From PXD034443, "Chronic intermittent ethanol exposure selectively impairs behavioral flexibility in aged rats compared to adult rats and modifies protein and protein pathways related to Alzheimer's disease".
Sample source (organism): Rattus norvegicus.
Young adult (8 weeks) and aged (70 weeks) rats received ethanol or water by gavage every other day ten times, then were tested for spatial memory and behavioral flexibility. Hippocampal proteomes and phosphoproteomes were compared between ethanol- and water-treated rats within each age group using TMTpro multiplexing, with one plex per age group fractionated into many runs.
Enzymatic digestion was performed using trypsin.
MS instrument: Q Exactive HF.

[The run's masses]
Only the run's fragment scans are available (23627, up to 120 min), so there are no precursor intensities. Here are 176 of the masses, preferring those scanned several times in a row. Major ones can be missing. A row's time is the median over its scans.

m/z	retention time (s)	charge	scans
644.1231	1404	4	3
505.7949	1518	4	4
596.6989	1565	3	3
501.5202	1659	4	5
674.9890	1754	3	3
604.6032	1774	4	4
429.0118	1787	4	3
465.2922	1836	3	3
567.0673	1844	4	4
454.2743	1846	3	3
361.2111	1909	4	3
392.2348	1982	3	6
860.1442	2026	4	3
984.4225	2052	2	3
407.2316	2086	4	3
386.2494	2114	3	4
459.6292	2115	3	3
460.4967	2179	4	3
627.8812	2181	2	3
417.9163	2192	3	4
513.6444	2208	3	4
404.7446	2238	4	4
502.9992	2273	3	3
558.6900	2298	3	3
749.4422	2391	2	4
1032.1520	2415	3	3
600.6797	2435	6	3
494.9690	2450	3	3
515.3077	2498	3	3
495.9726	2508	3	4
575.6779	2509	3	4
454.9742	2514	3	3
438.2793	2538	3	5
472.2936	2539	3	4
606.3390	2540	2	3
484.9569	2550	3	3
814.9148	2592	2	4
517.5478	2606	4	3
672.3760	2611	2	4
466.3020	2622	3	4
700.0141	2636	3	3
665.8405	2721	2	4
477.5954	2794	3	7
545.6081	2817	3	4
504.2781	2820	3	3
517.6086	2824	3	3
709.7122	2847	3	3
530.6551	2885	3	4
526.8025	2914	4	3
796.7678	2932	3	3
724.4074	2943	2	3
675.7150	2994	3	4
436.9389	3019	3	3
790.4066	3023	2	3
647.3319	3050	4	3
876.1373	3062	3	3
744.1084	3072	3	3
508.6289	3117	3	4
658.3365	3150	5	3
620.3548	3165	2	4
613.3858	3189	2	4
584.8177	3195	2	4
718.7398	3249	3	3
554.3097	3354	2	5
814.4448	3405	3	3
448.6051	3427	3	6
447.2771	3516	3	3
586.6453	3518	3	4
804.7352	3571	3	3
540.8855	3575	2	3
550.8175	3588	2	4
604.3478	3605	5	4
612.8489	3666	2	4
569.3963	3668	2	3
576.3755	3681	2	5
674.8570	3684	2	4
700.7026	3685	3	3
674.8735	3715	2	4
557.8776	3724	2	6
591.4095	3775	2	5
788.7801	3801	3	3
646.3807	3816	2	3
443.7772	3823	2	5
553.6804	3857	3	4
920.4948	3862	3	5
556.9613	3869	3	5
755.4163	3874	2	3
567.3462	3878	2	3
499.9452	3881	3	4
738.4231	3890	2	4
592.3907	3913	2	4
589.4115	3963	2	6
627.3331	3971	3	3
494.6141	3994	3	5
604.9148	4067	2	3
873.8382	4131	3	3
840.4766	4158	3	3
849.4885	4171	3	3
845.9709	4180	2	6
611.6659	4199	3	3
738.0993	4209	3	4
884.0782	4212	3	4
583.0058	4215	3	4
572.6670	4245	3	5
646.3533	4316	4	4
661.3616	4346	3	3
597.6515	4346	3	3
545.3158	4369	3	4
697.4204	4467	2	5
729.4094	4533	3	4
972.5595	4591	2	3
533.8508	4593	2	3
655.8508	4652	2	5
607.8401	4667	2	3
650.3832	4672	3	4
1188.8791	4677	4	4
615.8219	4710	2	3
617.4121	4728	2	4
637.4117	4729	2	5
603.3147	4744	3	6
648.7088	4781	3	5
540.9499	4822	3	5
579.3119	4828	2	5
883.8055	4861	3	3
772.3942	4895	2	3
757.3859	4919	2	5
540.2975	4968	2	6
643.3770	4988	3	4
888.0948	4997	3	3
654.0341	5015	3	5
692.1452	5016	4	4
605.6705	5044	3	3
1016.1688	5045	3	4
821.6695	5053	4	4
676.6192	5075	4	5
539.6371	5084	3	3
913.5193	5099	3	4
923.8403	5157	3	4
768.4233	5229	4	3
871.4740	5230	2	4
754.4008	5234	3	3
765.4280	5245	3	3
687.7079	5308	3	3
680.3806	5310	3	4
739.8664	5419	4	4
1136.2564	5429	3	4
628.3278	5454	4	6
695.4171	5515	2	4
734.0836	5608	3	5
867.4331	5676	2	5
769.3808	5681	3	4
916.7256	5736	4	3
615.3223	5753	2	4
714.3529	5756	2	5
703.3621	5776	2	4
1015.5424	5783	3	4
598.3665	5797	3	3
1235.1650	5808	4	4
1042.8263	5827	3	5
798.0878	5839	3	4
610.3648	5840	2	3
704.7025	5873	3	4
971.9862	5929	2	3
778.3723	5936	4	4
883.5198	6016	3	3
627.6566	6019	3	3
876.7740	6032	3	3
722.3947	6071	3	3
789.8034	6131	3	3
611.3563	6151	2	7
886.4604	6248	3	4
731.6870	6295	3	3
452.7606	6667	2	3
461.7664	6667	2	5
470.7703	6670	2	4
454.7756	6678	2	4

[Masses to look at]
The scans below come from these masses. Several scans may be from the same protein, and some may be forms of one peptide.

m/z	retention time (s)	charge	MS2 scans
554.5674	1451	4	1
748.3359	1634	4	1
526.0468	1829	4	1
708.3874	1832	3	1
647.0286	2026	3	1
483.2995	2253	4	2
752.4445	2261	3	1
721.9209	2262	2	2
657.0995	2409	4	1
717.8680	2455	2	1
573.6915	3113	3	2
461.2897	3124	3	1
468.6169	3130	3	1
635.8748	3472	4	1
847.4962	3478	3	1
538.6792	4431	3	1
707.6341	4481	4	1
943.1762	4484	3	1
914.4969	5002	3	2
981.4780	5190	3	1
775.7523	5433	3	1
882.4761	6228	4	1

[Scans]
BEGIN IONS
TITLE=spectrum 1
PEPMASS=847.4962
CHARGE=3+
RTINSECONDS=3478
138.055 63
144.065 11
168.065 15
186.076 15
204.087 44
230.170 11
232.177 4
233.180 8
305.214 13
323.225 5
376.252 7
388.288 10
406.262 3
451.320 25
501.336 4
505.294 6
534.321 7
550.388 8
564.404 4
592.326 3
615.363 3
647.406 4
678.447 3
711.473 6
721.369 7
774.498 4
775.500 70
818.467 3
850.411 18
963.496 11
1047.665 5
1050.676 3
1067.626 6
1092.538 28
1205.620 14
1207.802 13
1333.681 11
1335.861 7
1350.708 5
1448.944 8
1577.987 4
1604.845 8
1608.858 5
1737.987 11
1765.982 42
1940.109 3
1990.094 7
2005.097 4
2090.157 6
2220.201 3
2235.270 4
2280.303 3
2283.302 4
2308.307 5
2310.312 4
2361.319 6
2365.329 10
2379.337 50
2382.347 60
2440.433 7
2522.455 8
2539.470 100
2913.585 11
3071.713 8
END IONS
Proposed peptide: (tmtpro)-AESEELEIQK(tmtpro)PQVK(tmtpro) - 99%
Assignments: cleaved tag (305.214); b1 (376.252); y1 (451.320); b2 (505.294); y2 (550.388); b3 (592.326); y3 (678.447); b4 (721.369); y4 (775.500); b5 (850.411); b6 (963.496); b7 (1092.538); b8 (1205.620); y5 (1207.802); b9 (1333.681); y6 (1335.861); y7 (1448.944); y8 (1577.987); a10 (1737.987); b10 (1765.982); b13 (2090.157)

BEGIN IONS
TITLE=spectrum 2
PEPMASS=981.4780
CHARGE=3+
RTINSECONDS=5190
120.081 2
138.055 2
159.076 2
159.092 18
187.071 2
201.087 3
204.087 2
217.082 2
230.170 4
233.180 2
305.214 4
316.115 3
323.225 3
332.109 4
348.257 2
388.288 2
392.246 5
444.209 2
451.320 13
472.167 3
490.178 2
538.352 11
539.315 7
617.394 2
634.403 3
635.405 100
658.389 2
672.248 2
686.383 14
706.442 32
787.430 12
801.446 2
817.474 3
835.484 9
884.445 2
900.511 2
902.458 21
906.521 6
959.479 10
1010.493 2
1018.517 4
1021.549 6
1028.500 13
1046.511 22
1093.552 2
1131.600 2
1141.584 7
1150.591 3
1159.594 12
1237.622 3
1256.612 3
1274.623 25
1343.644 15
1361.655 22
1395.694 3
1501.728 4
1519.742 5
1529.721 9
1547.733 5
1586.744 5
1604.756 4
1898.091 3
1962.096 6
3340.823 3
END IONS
Proposed peptide: (tmtpro)-SFFTDGSLDSWGTSEDAEAPSK(tmtpro) - 99%
Assignments: immonium F (120.081); internal GT (159.076); immonium W (159.092); internal DA (187.071); internal AE (201.087); internal TD (217.082); cleaved tag (305.214); internal EDA (316.115); internal SED (332.109); b1 (392.246); y1 (451.320); y2 (538.352); b2 (539.315); y3-H2O (617.394); y3 (635.405); a3 (658.389); b3 (686.383); y4 (706.442); b4 (787.430); y5-H2O (817.474); y5 (835.484); b5-H2O (884.445); b5 (902.458); y6 (906.521); b6 (959.479); a7 (1018.517); y7 (1021.549); b7-H2O (1028.500); b7 (1046.511); a8 (1131.600); b8-H2O (1141.584); y8 (1150.591); b8 (1159.594); y9 (1237.622); b9-H2O (1256.612); b9 (1274.623); b10-H2O (1343.644); b10 (1361.655); y11 (1395.694); a11 (1519.742); b11-H2O (1529.721); b11 (1547.733); b12-H2O (1586.744); b12 (1604.756)

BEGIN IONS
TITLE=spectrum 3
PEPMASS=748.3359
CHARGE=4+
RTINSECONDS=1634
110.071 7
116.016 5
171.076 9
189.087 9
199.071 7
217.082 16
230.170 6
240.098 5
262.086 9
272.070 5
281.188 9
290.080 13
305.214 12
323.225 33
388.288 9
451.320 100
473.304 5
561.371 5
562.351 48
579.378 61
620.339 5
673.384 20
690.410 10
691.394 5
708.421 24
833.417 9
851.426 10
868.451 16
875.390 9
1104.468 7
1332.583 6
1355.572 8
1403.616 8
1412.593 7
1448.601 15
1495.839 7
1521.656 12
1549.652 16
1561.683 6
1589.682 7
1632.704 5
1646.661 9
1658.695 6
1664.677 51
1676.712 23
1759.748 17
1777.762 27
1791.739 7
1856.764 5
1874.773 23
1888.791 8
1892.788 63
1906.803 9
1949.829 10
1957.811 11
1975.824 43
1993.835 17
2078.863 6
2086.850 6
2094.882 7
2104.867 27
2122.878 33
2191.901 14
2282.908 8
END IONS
Proposed peptide: (tmtpro)-TDSGEASNC(cam)EGHDLDTEC(cam)EQK(tmtpro) - 99%
Assignments: immonium H (110.071); internal DT-CO (189.087); internal DT-H2O (199.071); internal DT (217.082); internal C(cam)E-CO (262.086); internal C(cam)E-H2O (272.070); internal C(cam)E (290.080); cleaved tag (305.214); y1 (451.320); y2-H2O (561.371); y2-NH3 (562.351); y2 (579.378); y3-H2O (690.410); y3-NH3 (691.394); y3 (708.421); y4-NH3 (851.426); y4 (868.451); b10 (1355.572); b11 (1412.593); a12 (1521.656); b12 (1549.652); b13-H2O (1646.661); b13 (1664.677); b14-H2O (1759.748); b14 (1777.762); b15-H2O (1874.773); b15 (1892.788); b16-H2O (1975.824); b16 (1993.835); a17 (2094.882); b17-H2O (2104.867); b17 (2122.878); b18 (2282.908)

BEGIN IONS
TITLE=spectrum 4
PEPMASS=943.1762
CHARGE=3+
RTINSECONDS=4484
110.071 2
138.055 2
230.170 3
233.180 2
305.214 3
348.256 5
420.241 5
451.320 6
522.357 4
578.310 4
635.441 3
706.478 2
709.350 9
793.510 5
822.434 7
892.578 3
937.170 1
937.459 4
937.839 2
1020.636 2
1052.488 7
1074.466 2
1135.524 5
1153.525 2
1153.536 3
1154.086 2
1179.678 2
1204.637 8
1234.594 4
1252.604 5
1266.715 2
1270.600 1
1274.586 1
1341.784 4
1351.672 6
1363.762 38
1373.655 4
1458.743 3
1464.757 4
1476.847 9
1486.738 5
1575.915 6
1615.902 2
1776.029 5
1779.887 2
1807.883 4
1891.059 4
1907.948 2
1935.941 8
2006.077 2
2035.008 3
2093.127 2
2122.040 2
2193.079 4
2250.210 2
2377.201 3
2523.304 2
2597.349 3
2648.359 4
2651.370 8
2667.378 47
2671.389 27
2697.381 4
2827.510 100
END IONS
Proposed peptide: no reliable match

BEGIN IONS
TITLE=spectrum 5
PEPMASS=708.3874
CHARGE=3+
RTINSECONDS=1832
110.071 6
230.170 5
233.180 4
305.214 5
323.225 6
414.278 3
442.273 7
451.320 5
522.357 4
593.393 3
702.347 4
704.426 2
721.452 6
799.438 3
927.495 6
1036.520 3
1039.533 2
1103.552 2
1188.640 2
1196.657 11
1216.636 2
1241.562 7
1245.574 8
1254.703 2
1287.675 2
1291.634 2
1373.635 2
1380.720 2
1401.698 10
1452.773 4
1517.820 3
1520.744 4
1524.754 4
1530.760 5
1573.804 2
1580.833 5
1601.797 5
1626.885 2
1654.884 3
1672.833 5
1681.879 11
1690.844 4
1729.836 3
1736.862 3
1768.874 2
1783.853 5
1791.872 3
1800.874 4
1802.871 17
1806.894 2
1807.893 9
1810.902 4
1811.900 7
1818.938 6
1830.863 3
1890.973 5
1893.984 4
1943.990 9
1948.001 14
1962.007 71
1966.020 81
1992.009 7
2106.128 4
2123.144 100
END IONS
Proposed peptide: unidentified

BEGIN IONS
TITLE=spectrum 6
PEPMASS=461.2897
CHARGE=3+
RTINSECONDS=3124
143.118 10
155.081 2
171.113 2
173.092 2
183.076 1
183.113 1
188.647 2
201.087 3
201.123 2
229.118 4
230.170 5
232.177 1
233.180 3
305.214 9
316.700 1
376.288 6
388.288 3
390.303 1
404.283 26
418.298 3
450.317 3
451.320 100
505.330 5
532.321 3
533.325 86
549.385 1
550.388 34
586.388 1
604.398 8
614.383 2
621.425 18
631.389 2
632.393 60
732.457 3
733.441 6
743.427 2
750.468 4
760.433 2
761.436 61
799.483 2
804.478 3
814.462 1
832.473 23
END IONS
Proposed peptide: (tmtpro)-VEVEAVK(tmtpro) - 99%
Assignments: internal AV-CO (143.118); internal AV (171.113); internal EA-CO (173.092); internal EA-H2O (183.076); internal EA (201.087); internal EV-CO (201.123); internal EV (229.118); cleaved tag (305.214); a1 (376.288); b1 (404.283); y1 (451.320); a2 (505.330); b2 (533.325); y2 (550.388); a3 (604.398); b3-H2O (614.383); y3 (621.425); b3 (632.393); y4-H2O (732.457); y4-NH3 (733.441); b4-H2O (743.427); y4 (750.468); b4 (761.436); a5 (804.478); b5-H2O (814.462); b5 (832.473)

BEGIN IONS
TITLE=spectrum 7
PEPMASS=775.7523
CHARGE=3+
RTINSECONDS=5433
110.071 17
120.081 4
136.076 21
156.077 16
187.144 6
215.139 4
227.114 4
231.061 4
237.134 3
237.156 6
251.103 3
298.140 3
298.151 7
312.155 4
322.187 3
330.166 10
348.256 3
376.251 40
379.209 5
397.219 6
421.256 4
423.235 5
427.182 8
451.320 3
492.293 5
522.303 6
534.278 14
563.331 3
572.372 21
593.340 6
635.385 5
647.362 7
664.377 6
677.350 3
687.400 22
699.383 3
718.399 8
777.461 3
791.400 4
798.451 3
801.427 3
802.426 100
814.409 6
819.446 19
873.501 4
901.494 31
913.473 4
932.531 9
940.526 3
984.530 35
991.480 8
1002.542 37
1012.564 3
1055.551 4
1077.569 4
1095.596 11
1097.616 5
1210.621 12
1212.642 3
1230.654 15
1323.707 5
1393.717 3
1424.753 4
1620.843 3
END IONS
Proposed peptide: (tmtpro)-APVDDVTLDYLTALHVAAH - 99%
Assignments: immonium H (110.071); immonium Y (136.076); y1 (156.077); internal TL-CO (187.144); internal TL (215.139); y2 (227.114); internal DD (231.061); internal HV (237.134); y3 (298.151); internal PVD (312.155); internal ALH (322.187); internal TLD (330.166); a1 (348.256); b1 (376.251); y4-H2O (379.209); y4 (397.219); internal ALHV (421.256); internal TALH (423.235); internal PVDD (427.182); y5 (534.278); b3 (572.372); y6 (647.362); b4 (687.400); y7 (718.399); b5 (802.426); y8 (819.446); a6 (873.501); b6 (901.494); y9 (932.531); b7-H2O (984.530); b7 (1002.542); y10 (1095.596); b8-H2O (1097.616); y11 (1210.621); b9-H2O (1212.642); b9 (1230.654); y12 (1323.707); b10 (1393.717); y13 (1424.753); y15-H2O (1620.843)

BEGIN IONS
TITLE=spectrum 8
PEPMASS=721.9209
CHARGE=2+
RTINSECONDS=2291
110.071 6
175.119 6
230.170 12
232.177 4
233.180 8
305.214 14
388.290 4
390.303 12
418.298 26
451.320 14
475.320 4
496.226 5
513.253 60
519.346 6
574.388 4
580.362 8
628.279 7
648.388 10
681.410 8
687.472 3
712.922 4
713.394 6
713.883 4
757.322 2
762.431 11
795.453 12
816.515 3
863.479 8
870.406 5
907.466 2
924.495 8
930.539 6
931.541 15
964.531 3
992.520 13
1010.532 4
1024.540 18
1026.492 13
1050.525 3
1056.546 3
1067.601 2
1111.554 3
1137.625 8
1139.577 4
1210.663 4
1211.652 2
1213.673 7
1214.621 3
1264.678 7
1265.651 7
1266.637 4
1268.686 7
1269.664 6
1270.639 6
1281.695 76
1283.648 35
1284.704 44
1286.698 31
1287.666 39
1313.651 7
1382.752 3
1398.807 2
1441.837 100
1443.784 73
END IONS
Proposed peptide: (tmtpro)-LTENTEK(tmtpro) - 99%
Assignments: cleaved tag (305.214); a1 (390.303); b1 (418.298); y1 (451.320); b2 (519.346); y2 (580.362); b3 (648.388); y3 (681.410); p-H2O^2+ (712.922); b4 (762.431); y4 (795.453); b5 (863.479); y5-NH3 (907.466); y5 (924.495); a6 (964.531); b6 (992.520)
Probable second peptide in the scan: (tmtpro)-LGVIEDHSNR (2+, m/z 722.40): y1 (175.119); b2 (475.320); y4 (513.253); b3 (574.388); y5 (628.279); b4 (687.472); y6 (757.322); b5 (816.515); y7 (870.406); b6 (931.541); y9 (1026.492)

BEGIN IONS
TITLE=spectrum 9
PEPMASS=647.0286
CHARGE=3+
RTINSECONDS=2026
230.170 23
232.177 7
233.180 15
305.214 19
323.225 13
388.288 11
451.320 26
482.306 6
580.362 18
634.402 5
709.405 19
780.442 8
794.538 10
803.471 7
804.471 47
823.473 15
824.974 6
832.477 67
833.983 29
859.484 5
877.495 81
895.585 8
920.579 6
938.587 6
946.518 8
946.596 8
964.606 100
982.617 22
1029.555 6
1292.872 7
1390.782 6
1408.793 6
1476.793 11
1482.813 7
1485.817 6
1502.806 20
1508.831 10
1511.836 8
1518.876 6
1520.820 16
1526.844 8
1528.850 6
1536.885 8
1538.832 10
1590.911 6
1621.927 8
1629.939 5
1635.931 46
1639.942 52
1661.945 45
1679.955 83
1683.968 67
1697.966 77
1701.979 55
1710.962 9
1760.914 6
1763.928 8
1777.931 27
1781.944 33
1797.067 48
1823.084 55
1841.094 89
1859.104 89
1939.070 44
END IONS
Proposed peptide: (tmtpro)-GK(tmtpro)TS(ph)PAEEK(tmtpro) - 98%
Assignments: cleaved tag (305.214); y1 (451.320); y2 (580.362); y3 (709.405); y4 (780.442); b2 (794.538); y5-H2O (859.484); y5 (877.495); b3 (895.585); y6-H3PO4 (946.518); b4-H3PO4 (964.606); b8-H3PO4 (1390.782); p (1939.070)

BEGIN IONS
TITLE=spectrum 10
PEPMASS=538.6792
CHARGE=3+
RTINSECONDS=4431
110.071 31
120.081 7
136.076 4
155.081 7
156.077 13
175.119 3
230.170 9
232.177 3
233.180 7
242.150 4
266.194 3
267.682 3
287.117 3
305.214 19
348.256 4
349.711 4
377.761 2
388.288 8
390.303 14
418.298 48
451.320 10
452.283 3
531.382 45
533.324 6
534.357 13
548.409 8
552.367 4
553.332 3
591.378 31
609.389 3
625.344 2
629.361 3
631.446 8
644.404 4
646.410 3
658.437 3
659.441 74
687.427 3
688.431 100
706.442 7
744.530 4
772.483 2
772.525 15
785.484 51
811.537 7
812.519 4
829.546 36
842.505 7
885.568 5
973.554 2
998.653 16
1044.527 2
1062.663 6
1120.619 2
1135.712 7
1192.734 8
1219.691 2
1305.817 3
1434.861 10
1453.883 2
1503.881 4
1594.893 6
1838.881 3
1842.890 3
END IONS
Proposed peptide: no peptide assigned

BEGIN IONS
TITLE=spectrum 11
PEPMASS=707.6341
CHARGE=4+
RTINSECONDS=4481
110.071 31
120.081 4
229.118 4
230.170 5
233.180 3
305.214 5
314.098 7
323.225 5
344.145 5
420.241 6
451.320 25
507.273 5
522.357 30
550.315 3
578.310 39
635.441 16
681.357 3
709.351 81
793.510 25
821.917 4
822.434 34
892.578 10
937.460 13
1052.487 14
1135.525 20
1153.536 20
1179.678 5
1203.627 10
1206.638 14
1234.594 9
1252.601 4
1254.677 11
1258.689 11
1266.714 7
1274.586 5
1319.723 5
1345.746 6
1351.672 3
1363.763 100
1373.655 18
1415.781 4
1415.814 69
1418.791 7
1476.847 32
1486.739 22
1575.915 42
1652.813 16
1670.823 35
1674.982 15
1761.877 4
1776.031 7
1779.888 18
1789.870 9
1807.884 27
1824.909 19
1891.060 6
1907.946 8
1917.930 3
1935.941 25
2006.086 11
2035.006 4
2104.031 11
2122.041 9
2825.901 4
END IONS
Proposed peptide: no confident match

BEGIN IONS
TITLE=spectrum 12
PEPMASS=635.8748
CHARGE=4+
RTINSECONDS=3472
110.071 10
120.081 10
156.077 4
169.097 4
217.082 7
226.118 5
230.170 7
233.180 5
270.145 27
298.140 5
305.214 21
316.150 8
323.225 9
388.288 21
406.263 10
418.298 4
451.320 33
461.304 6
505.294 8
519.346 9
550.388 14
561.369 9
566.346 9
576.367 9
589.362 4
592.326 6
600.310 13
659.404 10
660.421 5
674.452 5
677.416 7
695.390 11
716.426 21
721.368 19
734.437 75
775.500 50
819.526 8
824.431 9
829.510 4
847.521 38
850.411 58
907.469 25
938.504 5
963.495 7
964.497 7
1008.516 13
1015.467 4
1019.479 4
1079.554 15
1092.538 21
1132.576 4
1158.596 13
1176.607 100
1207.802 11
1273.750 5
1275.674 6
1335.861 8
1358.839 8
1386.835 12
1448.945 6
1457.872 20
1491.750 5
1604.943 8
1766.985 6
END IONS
Same neutral mass as scan 1, in a different charge state and at about the same time. Recurring here: scan 1's b6, b7, y1, y2, y4, y5, y6 and y7.
Proposed peptide: (tmtpro)-AESEELEIQK(tmtpro)PQVK(tmtpro) - 99%
Assignments: cleaved tag (305.214); y1 (451.320); b2 (505.294); y2 (550.388); b3 (592.326); internal IQK(tmtpro) (674.452); b4 (721.368); y4 (775.500); b5 (850.411); b6 (963.495); b6 iso1 (964.497); b7 (1092.538); y5 (1207.802); y6 (1335.861); y7 (1448.945)

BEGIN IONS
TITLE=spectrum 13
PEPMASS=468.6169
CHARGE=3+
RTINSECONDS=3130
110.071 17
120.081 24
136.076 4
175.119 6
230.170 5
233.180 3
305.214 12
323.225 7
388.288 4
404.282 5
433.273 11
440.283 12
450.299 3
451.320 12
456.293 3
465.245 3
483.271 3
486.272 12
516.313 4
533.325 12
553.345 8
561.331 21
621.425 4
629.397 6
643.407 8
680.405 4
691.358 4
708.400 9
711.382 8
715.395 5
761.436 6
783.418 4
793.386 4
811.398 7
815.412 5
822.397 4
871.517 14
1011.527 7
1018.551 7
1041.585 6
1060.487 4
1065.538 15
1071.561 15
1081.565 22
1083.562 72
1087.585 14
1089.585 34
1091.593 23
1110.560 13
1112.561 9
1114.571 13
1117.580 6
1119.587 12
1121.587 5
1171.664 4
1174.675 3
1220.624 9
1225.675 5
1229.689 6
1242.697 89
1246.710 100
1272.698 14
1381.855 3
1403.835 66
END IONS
Proposed peptide: (tmtpro)-VEVEAVK(tmtpro) plus a sodium ion in place of a proton (+21.982 Da), site not determined - 35%
Assignments: cleaved tag (305.214); b1 (404.282); y1 (451.320); b2 (533.325); y3 (621.425); b4 (783.418); y5 (871.517); p (1403.835)

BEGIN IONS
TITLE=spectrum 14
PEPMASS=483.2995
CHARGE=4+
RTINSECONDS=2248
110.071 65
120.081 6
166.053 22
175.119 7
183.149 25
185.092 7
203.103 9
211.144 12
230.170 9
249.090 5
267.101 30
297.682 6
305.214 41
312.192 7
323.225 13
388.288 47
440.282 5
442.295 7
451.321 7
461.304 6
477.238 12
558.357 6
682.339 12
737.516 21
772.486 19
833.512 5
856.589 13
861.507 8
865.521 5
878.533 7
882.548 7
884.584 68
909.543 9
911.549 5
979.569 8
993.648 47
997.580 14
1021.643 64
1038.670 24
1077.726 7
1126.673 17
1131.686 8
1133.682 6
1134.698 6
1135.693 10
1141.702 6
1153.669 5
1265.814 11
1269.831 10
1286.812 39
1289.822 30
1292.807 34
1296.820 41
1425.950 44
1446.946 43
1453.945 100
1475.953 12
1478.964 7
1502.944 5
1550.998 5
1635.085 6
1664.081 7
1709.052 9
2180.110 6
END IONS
Proposed peptide: (tmtpro)-K(tmtpro)FHK(tmtpro)PITM(ox) - 99%
Assignments: immonium H (110.071); immonium F (120.081); y1 (166.053); internal PI-CO (183.149); y2-CH4SO (203.103); internal PI (211.144); y2-H2O (249.090); y2 (267.101); cleaved tag (305.214); internal PIT (312.192); y4 (477.238); b1 (737.516); a2 (856.589); b2 (884.584); y5 (909.543); a3 (993.648); b3 (1021.643); a4 (1425.950); b4 (1453.945); b5 (1550.998); b6 (1664.081)

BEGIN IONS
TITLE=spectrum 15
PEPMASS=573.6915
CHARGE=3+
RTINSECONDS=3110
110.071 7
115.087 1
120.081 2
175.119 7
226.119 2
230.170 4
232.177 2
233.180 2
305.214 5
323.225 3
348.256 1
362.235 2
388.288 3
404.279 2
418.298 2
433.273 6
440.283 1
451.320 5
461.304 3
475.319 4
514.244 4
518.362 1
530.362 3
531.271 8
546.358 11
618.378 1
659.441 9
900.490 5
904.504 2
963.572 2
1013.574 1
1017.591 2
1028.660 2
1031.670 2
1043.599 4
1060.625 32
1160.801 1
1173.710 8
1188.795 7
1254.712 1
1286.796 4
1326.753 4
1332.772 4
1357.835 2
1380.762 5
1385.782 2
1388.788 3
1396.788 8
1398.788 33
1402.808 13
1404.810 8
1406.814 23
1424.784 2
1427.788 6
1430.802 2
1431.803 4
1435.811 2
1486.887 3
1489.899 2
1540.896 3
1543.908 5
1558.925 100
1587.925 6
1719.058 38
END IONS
Proposed peptide: (tmtpro)-GALLPK(tmtpro)PQMR - 99%
Assignments: y1 (175.119); cleaved tag (305.214); b1 (362.235); b2 (433.273); y4-NH3 (514.244); a3 (518.362); y4 (531.271); b3 (546.358); b4 (659.441); y5 (963.572); y6-NH3 (1043.599); y6 (1060.625); a6 (1160.801); y7 (1173.710); b6 (1188.795); y8 (1286.796); y9 (1357.835); p (1719.058)

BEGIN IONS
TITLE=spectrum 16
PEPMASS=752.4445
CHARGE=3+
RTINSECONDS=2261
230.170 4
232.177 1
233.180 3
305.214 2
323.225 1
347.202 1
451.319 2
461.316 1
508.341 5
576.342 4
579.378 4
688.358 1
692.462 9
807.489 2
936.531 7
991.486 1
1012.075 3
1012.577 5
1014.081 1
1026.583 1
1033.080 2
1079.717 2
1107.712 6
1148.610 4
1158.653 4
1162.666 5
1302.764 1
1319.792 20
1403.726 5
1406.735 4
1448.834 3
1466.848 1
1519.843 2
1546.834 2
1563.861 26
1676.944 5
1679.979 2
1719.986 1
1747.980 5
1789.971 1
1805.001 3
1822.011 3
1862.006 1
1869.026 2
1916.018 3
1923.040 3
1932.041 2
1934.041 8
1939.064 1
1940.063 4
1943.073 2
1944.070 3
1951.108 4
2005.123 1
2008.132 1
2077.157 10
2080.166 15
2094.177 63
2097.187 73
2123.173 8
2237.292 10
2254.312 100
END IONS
Proposed peptide: (tmtpro)-RDVK(tmtpro)PDEDLAGK(tmtpro) - 99%
Assignments: cleaved tag (305.214); y1 (451.319); b1 (461.316); y2 (508.341); b2 (576.342); y3 (579.378); y4 (692.462); y5 (807.489); y6 (936.531); a4 (1079.717); b4 (1107.712); y8 (1148.610); b6-NH3 (1302.764); b6 (1319.792); b7 (1448.834); b8-NH3 (1546.834); b8 (1563.861); b9 (1676.944); y10 (1679.979); a10 (1719.986); b10 (1747.980); b11 (1805.001)

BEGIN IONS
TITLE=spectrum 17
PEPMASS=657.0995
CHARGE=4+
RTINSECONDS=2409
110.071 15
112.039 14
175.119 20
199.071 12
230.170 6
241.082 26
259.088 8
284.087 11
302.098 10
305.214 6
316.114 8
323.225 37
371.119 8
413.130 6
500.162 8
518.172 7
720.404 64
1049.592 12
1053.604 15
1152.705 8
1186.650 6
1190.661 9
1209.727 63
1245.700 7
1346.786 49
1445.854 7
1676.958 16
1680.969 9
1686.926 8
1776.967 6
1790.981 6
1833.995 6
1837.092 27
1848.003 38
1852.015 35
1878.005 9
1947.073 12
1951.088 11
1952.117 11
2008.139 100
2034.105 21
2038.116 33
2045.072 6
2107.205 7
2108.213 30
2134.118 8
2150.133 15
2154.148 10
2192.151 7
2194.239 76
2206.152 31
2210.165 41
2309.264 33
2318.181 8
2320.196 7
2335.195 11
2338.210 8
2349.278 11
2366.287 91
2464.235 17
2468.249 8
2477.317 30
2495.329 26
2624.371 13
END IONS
Proposed peptide: no reliable match

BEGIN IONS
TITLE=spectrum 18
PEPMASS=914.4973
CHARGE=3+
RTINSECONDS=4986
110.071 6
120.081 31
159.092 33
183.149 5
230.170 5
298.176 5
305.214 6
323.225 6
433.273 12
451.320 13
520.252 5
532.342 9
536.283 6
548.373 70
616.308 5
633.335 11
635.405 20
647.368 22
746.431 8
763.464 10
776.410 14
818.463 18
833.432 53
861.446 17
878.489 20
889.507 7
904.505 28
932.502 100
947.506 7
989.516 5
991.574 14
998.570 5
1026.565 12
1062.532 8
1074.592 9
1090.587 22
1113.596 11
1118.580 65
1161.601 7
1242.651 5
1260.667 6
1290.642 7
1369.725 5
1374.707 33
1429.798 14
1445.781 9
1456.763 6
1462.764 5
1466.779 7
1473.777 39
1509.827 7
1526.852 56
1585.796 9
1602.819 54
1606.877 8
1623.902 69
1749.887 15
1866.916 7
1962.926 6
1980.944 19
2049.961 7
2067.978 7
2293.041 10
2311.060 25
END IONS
Proposed peptide: (tmtpro)-QVDEGVWPPPNNLLN(deam)QSPK(tmtpro) - 98%
Assignments: immonium W (159.092); cleaved tag (305.214); b1 (433.273); y1 (451.320); internal PPPNN (520.252); b2 (532.342); internal PPNNL (536.283); y2 (548.373); internal PPPNNL (633.335); y3 (635.405); b3 (647.368); y4-NH3 (746.431); y4 (763.464); b4 (776.410); b5 (833.432); y5 (878.489); a6 (904.505); b6 (932.502); y6 (991.574); a7 (1090.587); b7 (1118.580); y10 (1429.798); y11-NH3 (1509.827); y11 (1526.852); y12-NH3 (1606.877); y12 (1623.902)

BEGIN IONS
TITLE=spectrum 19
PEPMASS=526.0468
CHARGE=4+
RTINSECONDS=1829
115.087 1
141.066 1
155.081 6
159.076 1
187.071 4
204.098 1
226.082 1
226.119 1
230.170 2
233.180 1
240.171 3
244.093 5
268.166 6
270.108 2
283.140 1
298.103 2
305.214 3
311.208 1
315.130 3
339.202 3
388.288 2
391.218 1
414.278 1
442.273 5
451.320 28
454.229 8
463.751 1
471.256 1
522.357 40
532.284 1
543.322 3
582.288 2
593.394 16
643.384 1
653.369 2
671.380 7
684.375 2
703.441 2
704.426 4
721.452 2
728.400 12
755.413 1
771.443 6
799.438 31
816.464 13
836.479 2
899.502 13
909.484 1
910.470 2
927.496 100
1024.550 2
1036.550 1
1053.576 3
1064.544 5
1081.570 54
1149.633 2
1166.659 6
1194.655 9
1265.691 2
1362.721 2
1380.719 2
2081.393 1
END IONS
Proposed peptide: (tmtpro)-HTQGAQPGLADQAAK(tmtpro) - 99%
Assignments: internal PG (155.081); internal AD-CO (159.076); internal AD (187.071); internal QP (226.119); internal DQ (244.093); internal PGL (268.166); internal QPG (283.140); cleaved tag (305.214); internal ADQ (315.130); internal PGLA (339.202); b5-H2O^2+ (391.218); a1 (414.278); b1 (442.273); y1 (451.320); internal PGLAD (454.229); y2 (522.357); b8-H2O^2+ (532.284); b2 (543.322); internal PGLADQ (582.288); y3 (593.394); a3 (643.384); b3-H2O (653.369); b3 (671.380); y4-H2O (703.441); y4-NH3 (704.426); y4 (721.452); b4 (728.400); a5 (771.443); b5 (799.438); y5 (836.479); a6 (899.502); b6-H2O (909.484); b6-NH3 (910.470); b6 (927.496); b7 (1024.550); a8 (1053.576); b8-NH3 (1064.544); b8 (1081.570); a9 (1166.659); b9 (1194.655); b10 (1265.691); b11 (1380.719)

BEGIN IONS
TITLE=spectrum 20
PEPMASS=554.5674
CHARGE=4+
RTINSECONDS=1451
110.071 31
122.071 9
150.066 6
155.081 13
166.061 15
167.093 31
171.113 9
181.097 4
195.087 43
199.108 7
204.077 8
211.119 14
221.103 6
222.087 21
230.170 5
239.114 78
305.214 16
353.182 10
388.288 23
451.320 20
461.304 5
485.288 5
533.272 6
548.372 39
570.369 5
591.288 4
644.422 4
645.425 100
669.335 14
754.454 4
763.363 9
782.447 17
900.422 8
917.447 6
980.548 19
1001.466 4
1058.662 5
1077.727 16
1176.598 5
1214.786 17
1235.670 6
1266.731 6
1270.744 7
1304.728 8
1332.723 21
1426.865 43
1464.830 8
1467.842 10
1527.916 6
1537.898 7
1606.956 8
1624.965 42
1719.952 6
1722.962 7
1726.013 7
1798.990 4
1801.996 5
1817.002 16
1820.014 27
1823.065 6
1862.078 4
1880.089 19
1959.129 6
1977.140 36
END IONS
Proposed peptide: THPGPTPTPDHK(tmtpro)PPK(tmtpro) - 99%
Assignments: immonium H (110.071); internal PG (155.081); internal PT-CO (171.113); internal PT-H2O (181.097); internal PT (199.108); a2 (211.119); b2-H2O (221.103); b2 (239.114); cleaved tag (305.214); internal PGPT (353.182); y1 (451.320); y2 (548.372); internal HK(tmtpro) (570.369); b6 (591.288); y3 (645.425); internal PDHK(tmtpro) (782.447); internal PTPDHK(tmtpro) (980.548); b10 (1001.466); y4 (1077.727); y5 (1214.786); y7 (1426.865); y8 (1527.916); y9-H2O (1606.956); y9 (1624.965); y10 (1726.013); y11 (1823.065); y12-H2O (1862.078); y12 (1880.089); y13-H2O (1959.129); y13 (1977.140)

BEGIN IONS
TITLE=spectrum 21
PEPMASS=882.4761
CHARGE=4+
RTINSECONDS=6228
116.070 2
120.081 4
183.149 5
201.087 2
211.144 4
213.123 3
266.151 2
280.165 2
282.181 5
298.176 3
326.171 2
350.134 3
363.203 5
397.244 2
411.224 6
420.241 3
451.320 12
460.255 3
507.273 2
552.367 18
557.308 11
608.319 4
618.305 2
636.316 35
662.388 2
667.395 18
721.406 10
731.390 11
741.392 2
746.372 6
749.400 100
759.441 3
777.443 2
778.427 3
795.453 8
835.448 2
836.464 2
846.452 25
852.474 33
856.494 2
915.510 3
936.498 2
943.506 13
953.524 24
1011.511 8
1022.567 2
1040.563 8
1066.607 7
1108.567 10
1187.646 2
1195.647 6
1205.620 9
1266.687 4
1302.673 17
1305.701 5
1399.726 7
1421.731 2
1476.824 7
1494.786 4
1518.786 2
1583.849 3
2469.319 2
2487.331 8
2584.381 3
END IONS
Proposed peptide: (tmtpro)-DSELPPPPPAPSLVSFDPLAELTGQDTK(tmtpro) - 99%
Assignments: immonium F (120.081); internal LP-CO (183.149); internal AE (201.087); internal LP (211.144); internal PPA (266.151); internal PSL-H2O (280.165); internal PLA (282.181); internal PSL (298.176); internal DPL (326.171); internal SFD (350.134); internal PPPA (363.203); internal PSLV (397.244); internal PLAE (411.224); b1 (420.241); y1 (451.320); internal PPPPA (460.255); b2 (507.273); y2 (552.367); internal PPPPPA (557.308); a3 (608.319); b3-H2O (618.305); b3 (636.316); y3 (667.395); a4 (721.406); b4-H2O (731.390); b4 (749.400); y4-H2O (777.443); y4-NH3 (778.427); y4 (795.453); y5-NH3 (835.448); b5 (846.452); y5 (852.474); a6 (915.510); y6-NH3 (936.498); b6 (943.506); y6 (953.524); b7 (1040.563); y7 (1066.607); y8 (1195.647); y9 (1266.687); b10 (1305.701); y11 (1476.824); y21-H2O (2469.319); y21 (2487.331); y22 (2584.381)

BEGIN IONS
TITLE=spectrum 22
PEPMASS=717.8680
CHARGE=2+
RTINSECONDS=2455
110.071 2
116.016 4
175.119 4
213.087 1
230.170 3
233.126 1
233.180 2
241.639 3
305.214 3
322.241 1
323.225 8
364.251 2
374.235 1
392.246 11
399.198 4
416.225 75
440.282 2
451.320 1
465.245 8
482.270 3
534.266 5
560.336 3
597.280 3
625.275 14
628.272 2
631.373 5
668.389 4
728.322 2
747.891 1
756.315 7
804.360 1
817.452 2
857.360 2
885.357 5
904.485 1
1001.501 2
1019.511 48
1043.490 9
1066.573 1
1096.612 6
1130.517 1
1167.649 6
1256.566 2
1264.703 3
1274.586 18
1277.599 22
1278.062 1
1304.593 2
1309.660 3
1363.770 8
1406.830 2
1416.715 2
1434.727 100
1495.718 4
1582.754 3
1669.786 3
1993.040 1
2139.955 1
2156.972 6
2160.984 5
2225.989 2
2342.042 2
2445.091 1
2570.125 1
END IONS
Proposed peptide: (tmtpro)-SPAAWSDPGSR - 99%
Assignments: y1 (175.119); cleaved tag (305.214); a1 (364.251); b1 (392.246); y4-NH3 (399.198); y4 (416.225); b3 (560.336); internal PAAWSD (628.272); b4 (631.373); y7 (804.360); b5 (817.452); b6 (904.485); b7-H2O (1001.501); b7 (1019.511); y10 (1043.490); p (1434.727)

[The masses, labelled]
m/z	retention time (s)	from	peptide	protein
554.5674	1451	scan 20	THPGPTPTPDHK(tmtpro)PPK(tmtpro)	Srcin1
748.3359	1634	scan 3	(tmtpro)-TDSGEASNC(cam)EGHDLDTEC(cam)EQK(tmtpro)	Ank2
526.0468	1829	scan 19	(tmtpro)-HTQGAQPGLADQAAK(tmtpro)	Srcin1
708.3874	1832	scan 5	unknown	-
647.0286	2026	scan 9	(tmtpro)-GK(tmtpro)TS(ph)PAEEK(tmtpro)	Ank2
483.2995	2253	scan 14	(tmtpro)-K(tmtpro)FHK(tmtpro)PITM(ox)	Ank2
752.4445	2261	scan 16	(tmtpro)-RDVK(tmtpro)PDEDLAGK(tmtpro)	Srcin1
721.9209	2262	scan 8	(tmtpro)-LTENTEK(tmtpro)	Ank2
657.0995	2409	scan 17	unknown	-
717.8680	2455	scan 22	(tmtpro)-SPAAWSDPGSR	Arhgap23
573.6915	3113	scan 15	(tmtpro)-GALLPK(tmtpro)PQMR	Cox6c2
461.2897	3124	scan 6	(tmtpro)-VEVEAVK(tmtpro)	Srcin1
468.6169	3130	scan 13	(tmtpro)-VEVEAVK(tmtpro), carrying a sodium ion in place of a proton (+21.982 Da) at an undetermined site (only a guess)	Srcin1, if the peptide is right
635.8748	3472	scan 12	(tmtpro)-AESEELEIQK(tmtpro)PQVK(tmtpro)	Srcin1
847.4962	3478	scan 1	(tmtpro)-AESEELEIQK(tmtpro)PQVK(tmtpro)	Srcin1
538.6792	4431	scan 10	unknown	-
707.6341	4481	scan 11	unknown	-
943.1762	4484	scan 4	unknown	-
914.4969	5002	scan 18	(tmtpro)-QVDEGVWPPPNNLLN(deam)QSPK(tmtpro)	Srcin1
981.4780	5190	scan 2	(tmtpro)-SFFTDGSLDSWGTSEDAEAPSK(tmtpro)	Arhgap23
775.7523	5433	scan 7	(tmtpro)-APVDDVTLDYLTALHVAAH	Ank2
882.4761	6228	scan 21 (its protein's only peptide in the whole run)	(tmtpro)-DSELPPPPPAPSLVSFDPLAELTGQDTK(tmtpro)	Tnip1 (rests on one peptide)

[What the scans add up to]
- Scans 1, 6, 12, 16, 18, 19 and 20: 6 peptides of SRC kinase signaling inhibitor 1 (Srcin1, Q9QXY2). These scans cover residues 156-170, 407-418, 827-833, 862-880, 988-1002 and 1075-1088 of its 1197 residues. Scan 13 may belong here too.
- Scans 2 and 22: 2 peptides of Rho GTPase activating protein 23 (Arhgap23, F1M2D4). These scans cover residues 250-260 and 680-701 of its 1505 residues.
- Scans 3, 7, 8, 9 and 14: 5 peptides of Ankyrin 2 (Ank2, A0A0G2KAS9). These scans cover residues 371-389, 1243-1250, 1694-1702, 2172-2178 and 2991-3011 of its 4013 residues.